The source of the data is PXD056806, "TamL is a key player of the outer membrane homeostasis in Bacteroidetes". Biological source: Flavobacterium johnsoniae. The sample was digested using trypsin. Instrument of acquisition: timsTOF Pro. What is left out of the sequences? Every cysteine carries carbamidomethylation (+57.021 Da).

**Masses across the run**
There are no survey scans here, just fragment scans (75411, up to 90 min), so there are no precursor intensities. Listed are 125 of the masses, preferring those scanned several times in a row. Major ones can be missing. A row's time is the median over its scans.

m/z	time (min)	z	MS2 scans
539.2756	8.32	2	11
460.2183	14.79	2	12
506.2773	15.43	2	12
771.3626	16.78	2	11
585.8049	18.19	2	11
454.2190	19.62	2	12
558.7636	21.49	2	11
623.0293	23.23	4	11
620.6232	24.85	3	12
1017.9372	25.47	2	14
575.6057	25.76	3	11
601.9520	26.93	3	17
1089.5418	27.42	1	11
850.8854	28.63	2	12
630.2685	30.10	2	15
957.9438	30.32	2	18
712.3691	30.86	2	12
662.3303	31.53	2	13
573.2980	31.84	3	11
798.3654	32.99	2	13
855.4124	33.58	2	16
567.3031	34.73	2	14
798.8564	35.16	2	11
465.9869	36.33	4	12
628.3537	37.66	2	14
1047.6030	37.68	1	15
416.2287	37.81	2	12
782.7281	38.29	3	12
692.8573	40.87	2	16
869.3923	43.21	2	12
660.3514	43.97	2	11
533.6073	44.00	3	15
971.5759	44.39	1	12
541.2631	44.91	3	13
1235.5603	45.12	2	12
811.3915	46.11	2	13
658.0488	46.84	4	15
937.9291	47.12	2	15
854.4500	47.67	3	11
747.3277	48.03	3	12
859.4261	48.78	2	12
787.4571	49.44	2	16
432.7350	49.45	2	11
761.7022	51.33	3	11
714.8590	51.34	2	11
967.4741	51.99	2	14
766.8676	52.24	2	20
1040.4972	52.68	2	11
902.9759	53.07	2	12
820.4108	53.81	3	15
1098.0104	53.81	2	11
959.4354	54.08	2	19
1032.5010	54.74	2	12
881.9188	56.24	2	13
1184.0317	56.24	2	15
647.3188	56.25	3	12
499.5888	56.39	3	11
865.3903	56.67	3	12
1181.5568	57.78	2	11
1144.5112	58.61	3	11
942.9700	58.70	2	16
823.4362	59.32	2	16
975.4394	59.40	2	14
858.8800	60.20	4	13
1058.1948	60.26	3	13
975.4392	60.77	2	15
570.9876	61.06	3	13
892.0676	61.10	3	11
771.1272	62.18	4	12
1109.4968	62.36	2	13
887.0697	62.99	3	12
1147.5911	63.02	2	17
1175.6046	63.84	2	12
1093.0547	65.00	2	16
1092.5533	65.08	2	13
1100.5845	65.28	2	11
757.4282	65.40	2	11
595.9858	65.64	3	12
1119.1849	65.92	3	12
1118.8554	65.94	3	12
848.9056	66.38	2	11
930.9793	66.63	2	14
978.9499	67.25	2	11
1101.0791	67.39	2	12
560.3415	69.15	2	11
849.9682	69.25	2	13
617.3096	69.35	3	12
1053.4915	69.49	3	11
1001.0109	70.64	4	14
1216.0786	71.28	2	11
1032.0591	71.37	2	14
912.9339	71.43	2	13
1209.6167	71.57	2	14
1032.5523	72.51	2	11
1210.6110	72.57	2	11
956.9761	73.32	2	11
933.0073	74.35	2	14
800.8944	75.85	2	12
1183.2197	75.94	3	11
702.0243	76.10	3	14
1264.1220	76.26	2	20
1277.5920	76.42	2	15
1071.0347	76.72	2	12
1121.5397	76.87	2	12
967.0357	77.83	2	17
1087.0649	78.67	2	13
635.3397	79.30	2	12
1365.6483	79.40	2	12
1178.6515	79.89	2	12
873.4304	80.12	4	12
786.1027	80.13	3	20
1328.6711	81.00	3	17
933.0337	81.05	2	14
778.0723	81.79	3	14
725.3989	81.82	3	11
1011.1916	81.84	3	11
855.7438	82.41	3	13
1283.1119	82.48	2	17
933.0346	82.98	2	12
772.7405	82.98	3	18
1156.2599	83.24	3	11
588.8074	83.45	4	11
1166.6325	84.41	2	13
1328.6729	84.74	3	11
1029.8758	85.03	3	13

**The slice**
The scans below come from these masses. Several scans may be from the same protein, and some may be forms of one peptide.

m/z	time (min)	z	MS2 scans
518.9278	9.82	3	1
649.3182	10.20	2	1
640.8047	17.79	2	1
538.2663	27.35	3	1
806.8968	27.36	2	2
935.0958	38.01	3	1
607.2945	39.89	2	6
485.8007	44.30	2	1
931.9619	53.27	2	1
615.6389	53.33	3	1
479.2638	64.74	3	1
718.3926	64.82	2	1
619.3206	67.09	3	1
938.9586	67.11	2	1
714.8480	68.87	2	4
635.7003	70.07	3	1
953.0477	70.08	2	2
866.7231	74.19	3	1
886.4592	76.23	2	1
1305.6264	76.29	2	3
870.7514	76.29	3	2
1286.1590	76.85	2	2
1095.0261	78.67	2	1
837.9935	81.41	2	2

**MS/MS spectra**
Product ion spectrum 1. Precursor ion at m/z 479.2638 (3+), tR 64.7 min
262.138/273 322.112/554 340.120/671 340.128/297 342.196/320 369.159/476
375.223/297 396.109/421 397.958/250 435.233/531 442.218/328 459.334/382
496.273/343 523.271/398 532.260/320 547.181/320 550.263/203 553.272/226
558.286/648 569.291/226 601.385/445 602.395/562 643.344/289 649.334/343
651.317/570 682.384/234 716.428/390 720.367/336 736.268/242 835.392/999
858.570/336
Identified fragments:
- 262.138: y2
- 375.223: y3
- 601.385: y5
- 716.428: y6
- 340.128: b3
- 550.263: b5
- 649.334: b6
- 720.367: b7
- 835.392: b8
- 322.112: b3-18
- 532.260: b5-18
- 496.273: internal-PIVAD
Candidate sequences:
#1 SDHPIVADIILDK, probability 0.99

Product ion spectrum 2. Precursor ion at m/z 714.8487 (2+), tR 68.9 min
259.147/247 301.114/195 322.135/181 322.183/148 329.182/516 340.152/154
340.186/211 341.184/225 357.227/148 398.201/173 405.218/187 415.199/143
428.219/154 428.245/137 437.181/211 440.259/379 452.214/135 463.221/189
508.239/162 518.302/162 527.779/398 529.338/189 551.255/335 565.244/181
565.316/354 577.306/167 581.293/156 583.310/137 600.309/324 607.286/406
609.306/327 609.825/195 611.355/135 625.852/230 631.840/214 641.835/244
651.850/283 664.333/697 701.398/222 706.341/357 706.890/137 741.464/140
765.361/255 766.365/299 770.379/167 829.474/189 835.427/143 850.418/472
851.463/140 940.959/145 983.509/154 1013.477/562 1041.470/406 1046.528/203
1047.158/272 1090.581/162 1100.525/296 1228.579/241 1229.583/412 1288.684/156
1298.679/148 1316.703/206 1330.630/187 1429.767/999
Identified fragments:
- 322.183: y2
- 551.255: y4
- 664.333: y5
- 850.418: y6
- 1013.477: y7
- 1100.525: y8
- 1228.579: y10
- 329.182: b4
- 765.361: b7
- 398.201: b5-18
- 706.341: parent-17^2
- 437.181: internal-SYW
Candidate sequences:
#1 VTGASYWINDFR, probability 0.99

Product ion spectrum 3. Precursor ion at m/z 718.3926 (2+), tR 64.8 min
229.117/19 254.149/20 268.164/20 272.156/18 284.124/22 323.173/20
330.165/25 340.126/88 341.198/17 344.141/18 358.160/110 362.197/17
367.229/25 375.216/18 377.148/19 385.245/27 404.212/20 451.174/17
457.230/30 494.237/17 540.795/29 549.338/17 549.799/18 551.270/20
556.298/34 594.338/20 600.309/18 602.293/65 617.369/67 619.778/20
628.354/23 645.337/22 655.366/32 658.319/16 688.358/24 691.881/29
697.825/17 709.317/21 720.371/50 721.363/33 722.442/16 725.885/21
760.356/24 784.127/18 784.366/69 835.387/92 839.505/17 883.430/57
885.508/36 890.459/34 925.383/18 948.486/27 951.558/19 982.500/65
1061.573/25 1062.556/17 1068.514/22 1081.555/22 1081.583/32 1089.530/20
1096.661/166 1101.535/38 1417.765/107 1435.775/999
The same neutral mass as scan 1, in a different charge state and at about the same time. Shared peaks include that scan's b3, b7, b8 and y3.
Identified fragments:
- 375.216: y3
- 1096.661: y10
- 617.369: y11^2
- 340.126: b3
- 720.371: b7
- 835.387: b8
- 948.486: b9
- 1061.573: b10
- 645.337: b12^2
- 1435.775: parent
Candidate sequences:
#1 SDHPIVADIILDK, probability 0.99

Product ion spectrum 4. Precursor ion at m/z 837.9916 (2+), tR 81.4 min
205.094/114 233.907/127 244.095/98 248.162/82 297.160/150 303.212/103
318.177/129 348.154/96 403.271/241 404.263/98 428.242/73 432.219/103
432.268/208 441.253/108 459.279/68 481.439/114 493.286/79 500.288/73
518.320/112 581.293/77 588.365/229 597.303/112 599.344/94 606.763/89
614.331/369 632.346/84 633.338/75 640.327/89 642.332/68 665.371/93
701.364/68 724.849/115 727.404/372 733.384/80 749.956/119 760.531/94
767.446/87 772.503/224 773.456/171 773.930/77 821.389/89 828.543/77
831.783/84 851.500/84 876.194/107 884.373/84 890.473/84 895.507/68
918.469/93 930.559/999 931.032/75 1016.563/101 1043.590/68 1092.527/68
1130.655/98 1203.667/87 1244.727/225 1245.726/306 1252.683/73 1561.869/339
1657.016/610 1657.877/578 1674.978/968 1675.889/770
Identified fragments:
- 248.162: y2
- 588.365: y5
- 772.503: y7
- 930.559: y9
- 1244.727: y12
- 1561.869: y15
- 318.177: b3
- 632.346: b6
- 614.331: b6-18
- 727.404: b7-18
- 1674.978: parent
- 1245.726: y12+i
Candidate sequences:
#1 IFGINSLTGAINIITK, probability 0.99

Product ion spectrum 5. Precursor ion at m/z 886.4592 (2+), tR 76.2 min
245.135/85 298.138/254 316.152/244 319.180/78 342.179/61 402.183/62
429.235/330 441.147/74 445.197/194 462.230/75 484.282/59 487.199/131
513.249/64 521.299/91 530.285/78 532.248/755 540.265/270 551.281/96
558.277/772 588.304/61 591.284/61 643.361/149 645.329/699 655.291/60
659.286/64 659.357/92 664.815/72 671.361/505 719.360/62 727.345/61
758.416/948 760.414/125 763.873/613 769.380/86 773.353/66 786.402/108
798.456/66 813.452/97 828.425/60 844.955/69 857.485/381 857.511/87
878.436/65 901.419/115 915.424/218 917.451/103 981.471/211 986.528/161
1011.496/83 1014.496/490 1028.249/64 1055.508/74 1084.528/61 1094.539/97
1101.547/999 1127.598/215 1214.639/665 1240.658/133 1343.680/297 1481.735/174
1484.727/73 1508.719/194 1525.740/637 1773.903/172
Identified fragments:
- 532.248: y4
- 645.329: y5
- 758.416: y6
- 857.485: y7
- 986.528: y8
- 1101.547: y9
- 551.281: y9^2
- 1214.639: y10
- 1343.680: y11
- 316.152: b3
- 429.235: b4
- 558.277: b5
- 671.361: b6
- 915.424: b8
- 1014.496: b9
- 1240.658: b11
- 1084.528: y9-17
- 298.138: b3-18
- 540.265: b5-18
- 530.285: a5
Candidate sequences:
#1 DSIIEIDEVIINENR, probability 0.99

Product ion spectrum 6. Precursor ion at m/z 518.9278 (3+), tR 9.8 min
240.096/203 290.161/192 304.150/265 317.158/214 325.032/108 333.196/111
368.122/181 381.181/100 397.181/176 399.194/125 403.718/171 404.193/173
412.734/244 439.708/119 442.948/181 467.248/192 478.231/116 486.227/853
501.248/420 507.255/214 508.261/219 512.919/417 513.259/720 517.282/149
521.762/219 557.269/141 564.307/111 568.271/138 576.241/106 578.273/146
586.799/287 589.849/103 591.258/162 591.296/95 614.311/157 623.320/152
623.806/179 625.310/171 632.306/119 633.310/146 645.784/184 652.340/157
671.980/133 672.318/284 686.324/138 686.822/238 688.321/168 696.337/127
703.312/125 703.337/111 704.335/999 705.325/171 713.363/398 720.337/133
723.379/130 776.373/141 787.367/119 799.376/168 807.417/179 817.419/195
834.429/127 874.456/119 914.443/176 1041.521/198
Identified fragments:
- 399.194: y3
- 486.227: y4
- 557.269: y5
- 704.335: y6
- 817.419: y7
- 1041.521: y9
- 713.363: y12^2
- 381.181: y3-18
- 686.324: y6-18
- 633.310: b5-18
- 317.158: b5-18^2
- 720.337: b6-18
- 512.919: parent-18^3
- 513.259: parent-17^3
Candidate sequences:
#1 EKQQHSIFASHDK, probability 0.99

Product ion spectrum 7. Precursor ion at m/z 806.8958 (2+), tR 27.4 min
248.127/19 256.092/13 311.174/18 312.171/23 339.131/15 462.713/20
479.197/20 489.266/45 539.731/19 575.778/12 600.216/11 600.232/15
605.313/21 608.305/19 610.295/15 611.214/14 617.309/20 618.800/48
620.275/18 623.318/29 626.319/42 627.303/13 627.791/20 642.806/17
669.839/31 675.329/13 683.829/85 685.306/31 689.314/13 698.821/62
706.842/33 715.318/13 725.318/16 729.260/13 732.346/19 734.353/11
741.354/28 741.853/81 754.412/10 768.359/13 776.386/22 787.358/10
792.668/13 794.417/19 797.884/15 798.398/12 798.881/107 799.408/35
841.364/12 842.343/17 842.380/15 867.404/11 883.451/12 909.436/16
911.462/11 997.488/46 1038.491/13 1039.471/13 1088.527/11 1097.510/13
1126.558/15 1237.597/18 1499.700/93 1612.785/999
Identified fragments:
- 626.319: y5
- 754.412: y6
- 883.451: y7
- 997.488: y8
- 1126.558: y9
- 642.806: y11^2
- 706.842: y12^2
- 1499.700: y13
- 1237.597: b11
- 683.829: b12^2
- 741.354: b13^2
- 608.305: y5-18
- 741.853: y13-17^2
- 311.174: b3-18
- 841.364: b8-18
- 842.343: b8-17
- 675.329: b12-17^2
- 732.346: b13-18^2
- 797.884: parent-18^2
- 1612.785: parent
Candidate sequences:
#1 ISQGTENEKHLEDL, probability 0.99

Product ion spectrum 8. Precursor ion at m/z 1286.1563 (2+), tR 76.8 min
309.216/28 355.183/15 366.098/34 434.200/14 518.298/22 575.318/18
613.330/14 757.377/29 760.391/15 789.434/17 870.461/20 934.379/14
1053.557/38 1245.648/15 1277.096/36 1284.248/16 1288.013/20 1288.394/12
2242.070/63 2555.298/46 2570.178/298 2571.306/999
Identified fragments:
- 613.330: y5
- 757.377: y7
- 870.461: y8
- 518.298: b4
- 575.318: b5
- 2571.306: parent
Candidate sequences:
#1 LLYQGNVQINDSNEILGSFGYVK, probability 0.60
#2 another sequence or form, probability 0.40

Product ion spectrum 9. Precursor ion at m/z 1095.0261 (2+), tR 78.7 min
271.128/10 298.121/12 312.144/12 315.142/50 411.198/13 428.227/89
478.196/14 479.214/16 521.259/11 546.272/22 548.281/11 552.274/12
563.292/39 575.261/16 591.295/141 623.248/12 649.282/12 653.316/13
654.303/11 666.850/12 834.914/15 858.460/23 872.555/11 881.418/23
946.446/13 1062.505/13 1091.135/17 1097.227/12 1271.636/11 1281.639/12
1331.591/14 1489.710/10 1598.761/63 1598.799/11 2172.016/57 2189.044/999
Identified fragments:
- 552.274: y4
- 653.316: y5
- 1331.591: y11
- 1598.761: y14
- 881.418: y15^2
- 315.142: b2
- 428.227: b3
- 591.295: b4
- 858.460: b7
- 298.121: b2-17
- 411.198: b3-17
- 2189.044: parent
Candidate sequences:
#1 WQIYPGIDASYELTEEFK, probability 0.90

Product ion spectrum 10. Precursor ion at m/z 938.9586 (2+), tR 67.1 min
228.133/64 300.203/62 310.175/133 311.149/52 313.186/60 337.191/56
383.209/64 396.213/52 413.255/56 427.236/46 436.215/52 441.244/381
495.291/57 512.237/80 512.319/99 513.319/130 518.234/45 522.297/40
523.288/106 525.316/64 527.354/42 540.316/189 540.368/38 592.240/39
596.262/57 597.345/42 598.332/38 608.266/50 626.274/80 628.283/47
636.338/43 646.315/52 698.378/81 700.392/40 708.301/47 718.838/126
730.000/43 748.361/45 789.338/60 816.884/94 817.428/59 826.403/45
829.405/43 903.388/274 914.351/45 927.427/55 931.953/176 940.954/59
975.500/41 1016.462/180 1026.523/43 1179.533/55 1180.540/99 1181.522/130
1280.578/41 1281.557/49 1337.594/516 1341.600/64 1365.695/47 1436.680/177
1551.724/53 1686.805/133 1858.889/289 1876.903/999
Identified fragments:
- 310.175: y2
- 512.237: y4
- 626.274: y5
- 789.338: y6
- 903.388: y7
- 1016.462: y8
- 1179.533: y9
- 1280.578: y10
- 1337.594: y11
- 1436.680: y12
- 718.838: y12^2
- 228.133: b2
- 441.244: b4
- 540.316: b5
- 597.345: b6
- 698.378: b7
- 1365.695: b12
- 608.266: y5-18
- 816.884: y14-17^2
- 522.297: b5-18
- 523.288: b5-17
- 512.319: a5
- 1876.903: parent
- 313.186: internal-VNV
Candidate sequences:
#1 LNVNVGTYLNYNSDYK, probability 0.99

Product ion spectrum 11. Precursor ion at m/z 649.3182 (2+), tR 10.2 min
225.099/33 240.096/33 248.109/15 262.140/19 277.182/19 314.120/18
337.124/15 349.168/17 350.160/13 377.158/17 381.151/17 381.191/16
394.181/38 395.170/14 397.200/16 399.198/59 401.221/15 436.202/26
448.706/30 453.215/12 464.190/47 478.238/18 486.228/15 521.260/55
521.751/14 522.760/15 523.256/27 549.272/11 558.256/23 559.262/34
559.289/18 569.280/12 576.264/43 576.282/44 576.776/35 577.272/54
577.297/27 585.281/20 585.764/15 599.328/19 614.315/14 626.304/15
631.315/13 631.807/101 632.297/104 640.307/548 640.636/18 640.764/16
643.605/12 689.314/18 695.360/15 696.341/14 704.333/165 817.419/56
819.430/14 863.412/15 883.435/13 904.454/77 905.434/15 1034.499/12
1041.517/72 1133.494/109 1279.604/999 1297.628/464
Compared with scan 6, the neutral mass is about 257.14 Da lighter. Recurring here: that scan's y3, y4, y6, y7 and y9.
Identified fragments:
- 262.140: y2
- 399.198: y3
- 486.228: y4
- 704.333: y6
- 817.419: y7
- 904.454: y8
- 1041.517: y9
- 521.260: y9^2
- 585.281: y10^2
- 394.181: b3
- 576.264: b10^2
- 381.191: y3-18
- 576.776: y10-17^2
- 240.096: b2-17
- 377.158: b3-17
- 464.190: b4-17
- 576.282: b5-18
- 577.272: b5-17
- 1133.494: b10-18
- 640.307: parent-18^2
- 1297.628: parent
Candidate sequences:
#1 QQHSIFASHDK, probability 0.99

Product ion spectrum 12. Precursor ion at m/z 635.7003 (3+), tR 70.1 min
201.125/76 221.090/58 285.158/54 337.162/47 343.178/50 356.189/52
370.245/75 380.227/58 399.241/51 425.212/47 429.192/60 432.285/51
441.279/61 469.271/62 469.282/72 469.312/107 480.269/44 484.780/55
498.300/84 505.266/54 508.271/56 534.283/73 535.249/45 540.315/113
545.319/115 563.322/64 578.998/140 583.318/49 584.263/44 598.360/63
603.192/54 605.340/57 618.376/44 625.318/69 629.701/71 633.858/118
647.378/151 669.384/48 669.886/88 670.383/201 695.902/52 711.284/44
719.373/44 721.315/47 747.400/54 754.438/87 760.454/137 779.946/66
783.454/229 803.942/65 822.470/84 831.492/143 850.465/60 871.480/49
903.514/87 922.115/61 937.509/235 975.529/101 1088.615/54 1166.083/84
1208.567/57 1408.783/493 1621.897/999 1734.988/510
Identified fragments:
- 534.283: y5
- 647.378: y6
- 760.454: y7
- 831.492: y8
- 484.780: y9^2
- 605.340: y12^2
- 633.858: y13^2
- 669.384: y14^2
- 1408.783: y15
- 754.438: y16^2
- 1621.897: y18
- 1734.988: y19
- 578.998: y19^3
- 903.514: y20^2
- 695.902: y15-18^2
- 380.227: b5-18
- 871.480: b20-17^2
- 629.701: parent-18^3
- 201.125: internal-LS
- 337.162: internal-GAHA
Candidate sequences:
#1 VALGGVAAGIGAHAILSNVSK, probability 0.99

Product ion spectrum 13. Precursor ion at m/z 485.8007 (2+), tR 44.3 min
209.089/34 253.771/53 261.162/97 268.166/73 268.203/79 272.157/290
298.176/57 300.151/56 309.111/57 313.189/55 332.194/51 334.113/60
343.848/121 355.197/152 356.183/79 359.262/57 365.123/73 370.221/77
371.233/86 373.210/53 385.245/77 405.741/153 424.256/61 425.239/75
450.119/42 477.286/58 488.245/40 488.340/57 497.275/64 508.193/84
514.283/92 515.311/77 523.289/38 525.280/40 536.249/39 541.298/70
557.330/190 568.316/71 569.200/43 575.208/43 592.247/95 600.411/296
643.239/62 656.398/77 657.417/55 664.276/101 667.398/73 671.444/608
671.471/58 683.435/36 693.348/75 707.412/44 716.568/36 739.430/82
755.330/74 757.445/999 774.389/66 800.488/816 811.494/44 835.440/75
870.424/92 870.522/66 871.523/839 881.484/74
Identified fragments: no assignments
Candidate sequences: none found

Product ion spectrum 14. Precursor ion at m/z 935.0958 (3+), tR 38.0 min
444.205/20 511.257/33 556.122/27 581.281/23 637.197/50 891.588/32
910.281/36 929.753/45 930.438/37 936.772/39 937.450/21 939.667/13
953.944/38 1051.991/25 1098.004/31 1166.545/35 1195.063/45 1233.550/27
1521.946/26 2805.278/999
Identified fragments:
- 953.944: y16^2
- 1098.004: y19^2
- 1166.545: y20^2
- 1051.991: b19^2
- 1233.550: b22^2
Candidate sequences:
#1 NEDIHSSNIGDHDRENVGIYAEYR, probability 0.60
#2 another sequence or form, probability 0.40

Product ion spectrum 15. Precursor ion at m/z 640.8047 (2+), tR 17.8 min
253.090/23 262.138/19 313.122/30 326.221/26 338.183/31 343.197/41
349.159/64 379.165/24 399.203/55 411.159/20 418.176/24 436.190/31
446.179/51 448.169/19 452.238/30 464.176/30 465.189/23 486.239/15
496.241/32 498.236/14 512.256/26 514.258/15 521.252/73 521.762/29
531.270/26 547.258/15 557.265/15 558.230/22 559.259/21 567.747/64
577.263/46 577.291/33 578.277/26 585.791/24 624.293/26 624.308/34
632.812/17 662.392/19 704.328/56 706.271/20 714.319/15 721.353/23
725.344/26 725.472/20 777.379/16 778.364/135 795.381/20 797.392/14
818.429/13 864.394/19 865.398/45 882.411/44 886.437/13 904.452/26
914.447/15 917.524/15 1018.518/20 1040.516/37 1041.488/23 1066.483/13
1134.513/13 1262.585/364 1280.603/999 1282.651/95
Relative to scan 11, this peptide measures about 17.03 Da lighter. Recurring here: scan 11's y2, y3, y4, y6, y8 and y9^2. Moved by the same mass, divided by the ion's charge: that scan's b10^2 to 567.747.
Identified fragments:
- 262.138: y2
- 399.203: y3
- 486.239: y4
- 557.265: y5
- 704.328: y6
- 904.452: y8
- 521.252: y9^2
- 577.263: b5
- 795.381: b7
- 882.411: b8
- 1134.513: b10
- 567.747: b10^2
- 886.437: y8-18
- 512.256: y9-18^2
- 446.179: b4-18
- 559.259: b5-18
- 777.379: b7-18
- 778.364: b7-17
- 864.394: b8-18
- 865.398: b8-17
- 349.159: a3
- 1280.603: parent
- 338.183: internal-HSI
- 411.159: internal-ASHD
Candidate sequences:
#1 [Gln->pyro-Glu]-QQHSIFASHDK, probability 0.99

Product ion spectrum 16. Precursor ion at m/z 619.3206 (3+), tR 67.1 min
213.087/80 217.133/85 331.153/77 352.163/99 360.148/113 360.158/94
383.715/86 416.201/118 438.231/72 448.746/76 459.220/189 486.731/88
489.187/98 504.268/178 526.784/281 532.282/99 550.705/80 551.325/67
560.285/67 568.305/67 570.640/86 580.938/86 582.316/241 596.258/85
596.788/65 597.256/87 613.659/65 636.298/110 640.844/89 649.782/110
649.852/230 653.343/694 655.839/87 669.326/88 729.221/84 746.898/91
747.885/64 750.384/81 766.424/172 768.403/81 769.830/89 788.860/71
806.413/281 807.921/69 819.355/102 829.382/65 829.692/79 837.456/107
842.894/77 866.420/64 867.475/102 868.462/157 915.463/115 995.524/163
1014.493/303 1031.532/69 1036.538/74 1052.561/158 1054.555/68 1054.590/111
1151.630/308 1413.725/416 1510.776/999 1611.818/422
Identified fragments:
- 582.316: y5
- 653.343: y6
- 766.424: y7
- 383.715: y7^2
- 867.475: y8
- 995.524: y9
- 1052.561: y10
- 526.784: y10^2
- 1151.630: y11
- 649.852: y12^2
- 1413.725: y13
- 1611.818: y15
- 806.413: y15^2
- 1510.776: b14
- 640.844: y12-18^2
- 746.898: b14-18^2
- 217.133: a2
- 213.087: internal-PD
- 360.158: internal-PDF
- 459.220: internal-PDFV
Candidate sequences:
#1 MITPDFVGQTIAVHNGR, probability 0.99

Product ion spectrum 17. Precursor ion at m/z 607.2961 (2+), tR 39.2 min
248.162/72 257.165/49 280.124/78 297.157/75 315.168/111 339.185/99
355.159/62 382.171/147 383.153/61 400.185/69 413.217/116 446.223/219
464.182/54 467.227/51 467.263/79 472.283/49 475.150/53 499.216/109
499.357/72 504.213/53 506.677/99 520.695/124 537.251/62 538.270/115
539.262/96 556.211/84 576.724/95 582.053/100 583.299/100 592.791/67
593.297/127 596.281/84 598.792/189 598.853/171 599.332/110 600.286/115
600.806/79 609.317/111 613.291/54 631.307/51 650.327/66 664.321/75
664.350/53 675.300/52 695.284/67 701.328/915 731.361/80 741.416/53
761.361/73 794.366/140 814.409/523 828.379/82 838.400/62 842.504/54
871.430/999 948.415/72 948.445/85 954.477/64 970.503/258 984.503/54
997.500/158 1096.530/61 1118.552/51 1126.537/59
Identified fragments:
- 467.227: y3
- 538.270: y4
- 701.328: y5
- 814.409: y6
- 871.430: y7
- 970.503: y8
- 400.185: b4
- 382.171: b4-18
- 383.153: b4-17
- 315.168: a3
- 598.792: parent-17^2
Candidate sequences:
#1 ENVGIYAEYR, probability 0.99

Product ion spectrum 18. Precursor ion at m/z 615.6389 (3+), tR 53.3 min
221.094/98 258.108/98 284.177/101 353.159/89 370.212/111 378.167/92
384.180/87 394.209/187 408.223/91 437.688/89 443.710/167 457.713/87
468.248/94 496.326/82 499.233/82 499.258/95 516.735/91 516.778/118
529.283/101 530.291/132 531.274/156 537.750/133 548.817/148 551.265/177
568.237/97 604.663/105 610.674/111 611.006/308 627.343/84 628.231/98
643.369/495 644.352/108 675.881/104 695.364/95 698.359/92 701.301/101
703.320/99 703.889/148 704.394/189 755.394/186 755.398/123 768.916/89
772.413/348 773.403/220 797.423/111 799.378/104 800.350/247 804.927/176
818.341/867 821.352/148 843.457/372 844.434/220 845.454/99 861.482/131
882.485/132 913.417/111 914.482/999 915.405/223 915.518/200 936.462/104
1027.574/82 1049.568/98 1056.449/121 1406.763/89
Identified fragments:
- 530.291: y5
- 643.369: y6
- 772.413: y7
- 843.457: y8
- 914.482: y9
- 1027.574: y10
- 353.159: b3
- 818.341: b7
- 755.394: y7-17
- 913.417: b8-18
- 457.713: b8-17^2
Candidate sequences:
#1 SQHYTNSIAAELNSS[Dehydrated]IK, probability 0.20
#2 SQHYTNSIAAELNS[Dehydrated]SIK, probability 0.20
#3 another sequence or form, probability 0.60
The peaks do not settle the modification site.

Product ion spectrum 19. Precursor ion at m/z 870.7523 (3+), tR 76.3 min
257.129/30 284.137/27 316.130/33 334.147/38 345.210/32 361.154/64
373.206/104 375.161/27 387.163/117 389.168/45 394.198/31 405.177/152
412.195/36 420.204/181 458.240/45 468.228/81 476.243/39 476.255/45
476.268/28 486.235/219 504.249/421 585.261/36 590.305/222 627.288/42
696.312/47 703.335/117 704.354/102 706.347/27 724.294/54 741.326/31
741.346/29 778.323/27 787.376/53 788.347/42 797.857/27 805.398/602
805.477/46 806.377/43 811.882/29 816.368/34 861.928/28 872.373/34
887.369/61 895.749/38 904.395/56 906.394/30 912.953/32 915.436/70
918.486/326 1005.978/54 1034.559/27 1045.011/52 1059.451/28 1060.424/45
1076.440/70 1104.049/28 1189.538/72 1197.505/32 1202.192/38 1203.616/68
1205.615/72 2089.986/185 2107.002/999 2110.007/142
Identified fragments:
- 420.204: y3
- 590.305: y5
- 704.354: y6
- 805.398: y7
- 918.486: y8
- 1203.616: y11
- 2107.002: y18
- 334.147: b3
- 405.177: b4
- 504.249: b5
- 787.376: b7
- 915.436: b8
- 394.198: y7-18^2
- 2089.986: y18-17
- 1045.011: y18-18^2
- 316.130: b3-18
- 387.163: b4-18
- 486.235: b5-18
- 476.255: a5
- 284.137: internal-PW
- 373.206: internal-TTAV
- 412.195: internal-PWQ
- 627.288: internal-PWQSQ
- 741.326: internal-PWQSQN
Candidate sequences:
#1 MTTAVPWQSQNYGDLITNGINMR, probability 0.99

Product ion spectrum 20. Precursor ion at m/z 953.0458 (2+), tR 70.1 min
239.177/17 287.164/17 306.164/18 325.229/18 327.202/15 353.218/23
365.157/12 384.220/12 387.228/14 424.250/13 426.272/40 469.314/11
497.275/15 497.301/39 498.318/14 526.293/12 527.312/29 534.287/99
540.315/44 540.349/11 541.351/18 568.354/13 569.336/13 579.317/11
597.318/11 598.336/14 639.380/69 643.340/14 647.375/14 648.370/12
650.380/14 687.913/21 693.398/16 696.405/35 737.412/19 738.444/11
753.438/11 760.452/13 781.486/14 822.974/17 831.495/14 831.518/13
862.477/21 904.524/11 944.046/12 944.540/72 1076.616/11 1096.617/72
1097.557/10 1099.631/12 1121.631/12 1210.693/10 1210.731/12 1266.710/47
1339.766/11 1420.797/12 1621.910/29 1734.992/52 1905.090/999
The same neutral mass as scan 12, in a different charge state and at about the same time. Recurring here: that scan's y5, y6, y7, y8, y18 and y19.
Identified fragments:
- 534.287: y5
- 647.375: y6
- 760.452: y7
- 831.495: y8
- 1096.617: y11
- 1266.710: y13
- 1621.910: y18
- 1734.992: y19
- 497.301: b6
- 568.354: b7
- 639.380: b8
- 696.405: b9
- 469.314: a6
- 540.349: a7
- 944.046: parent-18^2
- 944.540: parent-17^2
- 1905.090: parent
- 327.202: internal-LGGV
Candidate sequences:
#1 VALGGVAAGIGAHAILSNVSK, probability 0.99

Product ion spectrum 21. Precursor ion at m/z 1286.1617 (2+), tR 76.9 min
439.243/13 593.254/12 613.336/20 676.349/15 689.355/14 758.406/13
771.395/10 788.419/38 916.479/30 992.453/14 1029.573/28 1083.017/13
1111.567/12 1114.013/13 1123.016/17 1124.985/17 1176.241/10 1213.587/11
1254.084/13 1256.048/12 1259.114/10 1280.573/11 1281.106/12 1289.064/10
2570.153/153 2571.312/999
Identified fragments:
- 613.336: y5
- 689.355: b6
- 788.419: b7
- 916.479: b8
- 1029.573: b9
- 1083.017: y20-17^2
- 771.395: b7-17
Candidate sequences:
#1 LLYQGNVQINDSNEILGSFGYVK, probability 0.60
#2 another sequence or form, probability 0.40

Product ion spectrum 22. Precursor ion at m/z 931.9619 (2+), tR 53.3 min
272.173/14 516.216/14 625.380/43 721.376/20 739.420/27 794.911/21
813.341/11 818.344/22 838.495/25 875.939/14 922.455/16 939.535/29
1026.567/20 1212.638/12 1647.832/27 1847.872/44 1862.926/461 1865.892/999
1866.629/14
Identified fragments:
- 1647.832: y15
- 516.216: b4
- 818.344: b7
- 1862.926: parent
Candidate sequences:
#1 SQHYTNSIAAELNSSIK, probability 0.60
#2 another sequence or form, probability 0.40

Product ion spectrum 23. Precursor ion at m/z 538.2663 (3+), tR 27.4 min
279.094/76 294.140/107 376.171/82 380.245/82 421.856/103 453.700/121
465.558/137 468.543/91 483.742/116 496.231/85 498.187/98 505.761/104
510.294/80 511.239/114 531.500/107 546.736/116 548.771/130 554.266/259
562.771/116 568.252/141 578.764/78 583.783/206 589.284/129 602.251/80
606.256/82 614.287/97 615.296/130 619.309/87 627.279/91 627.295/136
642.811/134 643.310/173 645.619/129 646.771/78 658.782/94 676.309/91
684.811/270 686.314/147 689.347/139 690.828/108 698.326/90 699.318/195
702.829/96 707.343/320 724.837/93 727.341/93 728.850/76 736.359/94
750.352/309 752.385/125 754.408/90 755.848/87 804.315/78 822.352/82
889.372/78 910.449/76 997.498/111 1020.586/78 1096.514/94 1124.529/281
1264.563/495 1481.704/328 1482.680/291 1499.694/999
Same neutral mass as scan 7, in a different charge state and at about the same time. The peaks in common include that scan's y6, y8, y11^2 and y13.
Identified fragments:
- 376.171: y3
- 754.408: y6
- 997.498: y8
- 614.287: y10^2
- 642.811: y11^2
- 1499.694: y13
- 750.352: y13^2
- 1124.529: b10
- 562.771: b10^2
- 619.309: b11^2
- 1481.704: b13
- 698.326: y12-17^2
- 1482.680: y13-17
- 554.266: b10-17^2
- 643.310: y11^2+i
Candidate sequences:
#1 ISQGTENEKHLEDL, probability 0.99

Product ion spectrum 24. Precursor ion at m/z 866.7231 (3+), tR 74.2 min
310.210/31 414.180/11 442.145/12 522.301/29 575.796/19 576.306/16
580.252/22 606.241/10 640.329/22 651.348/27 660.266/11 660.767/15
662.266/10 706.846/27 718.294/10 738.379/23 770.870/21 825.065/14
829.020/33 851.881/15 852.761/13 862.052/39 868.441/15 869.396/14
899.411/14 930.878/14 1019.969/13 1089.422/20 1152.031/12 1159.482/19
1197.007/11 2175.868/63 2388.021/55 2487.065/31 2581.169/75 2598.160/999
Identified fragments:
- 522.301: y4
- 651.348: y5
- 738.379: y6
- 1159.482: y9
- 580.252: y9^2
- 660.266: y10^2
- 930.878: y14^2
- 2175.868: y16
- 2388.021: y18
- 310.210: b3
- 575.796: b9^2
- 640.329: b10^2
- 770.870: b12^2
- 2598.160: parent
- 660.767: y10^2+i
Candidate sequences:
#1 LPVIWEHFQECTCCSESFIR, probability 0.99

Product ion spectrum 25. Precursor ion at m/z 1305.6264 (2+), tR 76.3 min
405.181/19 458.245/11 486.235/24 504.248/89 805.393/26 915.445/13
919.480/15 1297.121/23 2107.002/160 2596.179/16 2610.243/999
Same neutral mass as scan 19, in a different charge state and at about the same time. Shared peaks include scan 19's b4, b5, b8, y7 and y18.
Identified fragments:
- 805.393: y7
- 2107.002: y18
- 405.181: b4
- 504.248: b5
- 915.445: b8
- 486.235: b5-18
- 1297.121: parent-17^2
- 2610.243: parent
Candidate sequences:
#1 MTTAVPWQSQNYGDLITNGINMR, probability 0.60
#2 another sequence or form, probability 0.40

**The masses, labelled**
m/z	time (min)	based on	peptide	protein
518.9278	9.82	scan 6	EKQQHSIFASHDK	TonB-dependent receptor (A5FAE6)
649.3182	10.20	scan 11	QQHSIFASHDK	TonB-dependent receptor (A5FAE6)
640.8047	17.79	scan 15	[Gln->pyro-Glu]-QQHSIFASHDK	TonB-dependent receptor (A5FAE6)
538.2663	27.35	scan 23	ISQGTENEKHLEDL	Hydrogenase (NiFe) small subunit HydA (A5FD04)
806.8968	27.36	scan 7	ISQGTENEKHLEDL	Hydrogenase (NiFe) small subunit HydA (A5FD04)
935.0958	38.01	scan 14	NEDIHSSNIGDHDRENVGIYAEYR (uncertain)	TonB-dependent receptor (A5FAE6), if the peptide is right
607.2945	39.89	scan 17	ENVGIYAEYR	TonB-dependent receptor (A5FAE6)
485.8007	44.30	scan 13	not assigned	-
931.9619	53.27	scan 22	SQHYTNSIAAELNSSIK (uncertain)	TonB-dependent receptor (A5FAE6), if the peptide is right
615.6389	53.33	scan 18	SQHYTNSIAAELNSS[Dehydrated]IK (only a guess)	TonB-dependent receptor (A5FAE6), if the peptide is right
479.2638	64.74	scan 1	SDHPIVADIILDK	Hydrogenase (NiFe) small subunit HydA (A5FD04)
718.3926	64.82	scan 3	SDHPIVADIILDK	Hydrogenase (NiFe) small subunit HydA (A5FD04)
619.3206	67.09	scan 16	MITPDFVGQTIAVHNGR	rpsS
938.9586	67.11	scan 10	LNVNVGTYLNYNSDYK	TonB-dependent receptor (A5FAE6)
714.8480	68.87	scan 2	VTGASYWINDFR	TonB-dependent receptor (A5FAE6)
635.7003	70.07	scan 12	VALGGVAAGIGAHAILSNVSK	Hydrogenase (NiFe) small subunit HydA (A5FD04)
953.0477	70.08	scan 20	VALGGVAAGIGAHAILSNVSK	Hydrogenase (NiFe) small subunit HydA (A5FD04)
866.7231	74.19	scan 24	LPVIWEHFQECTCCSESFIR	Hydrogenase (NiFe) small subunit HydA (A5FD04)
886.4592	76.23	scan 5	DSIIEIDEVIINENR	TonB-dependent receptor (A5FAE6)
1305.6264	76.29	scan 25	MTTAVPWQSQNYGDLITNGINMR (uncertain)	TonB-dependent receptor (A5FAE6), if the peptide is right
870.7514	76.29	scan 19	MTTAVPWQSQNYGDLITNGINMR	TonB-dependent receptor (A5FAE6)
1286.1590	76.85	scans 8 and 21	LLYQGNVQINDSNEILGSFGYVK (uncertain)	TonB-dependent receptor (A5FAE6), if the peptide is right
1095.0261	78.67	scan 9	WQIYPGIDASYELTEEFK	TonB-dependent receptor (A5FAE6)
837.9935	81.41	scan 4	IFGINSLTGAINIITK	TonB-dependent receptor (A5FAE6)

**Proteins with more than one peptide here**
- Scans 1, 3, 7, 12, 20, 23 and 24: 4 peptides of Hydrogenase (NiFe) small subunit HydA (Fjoh_3906, A5FD04). These scans cover residues 56-88, 334-354 and 362-375 of its 375 residues.
- Scans 2, 4, 5, 6, 9, 10, 11, 15, 17 and 19: 9 peptides of TonB-dependent receptor (Fjoh_4821, A5FAE6). These scans cover residues 23-37, 140-155, 197-209, 356-365, 372-405, 475-497 and 566-577 of its 621 residues. Scans 8, 14, 18, 21, 22 and 25 may belong here too.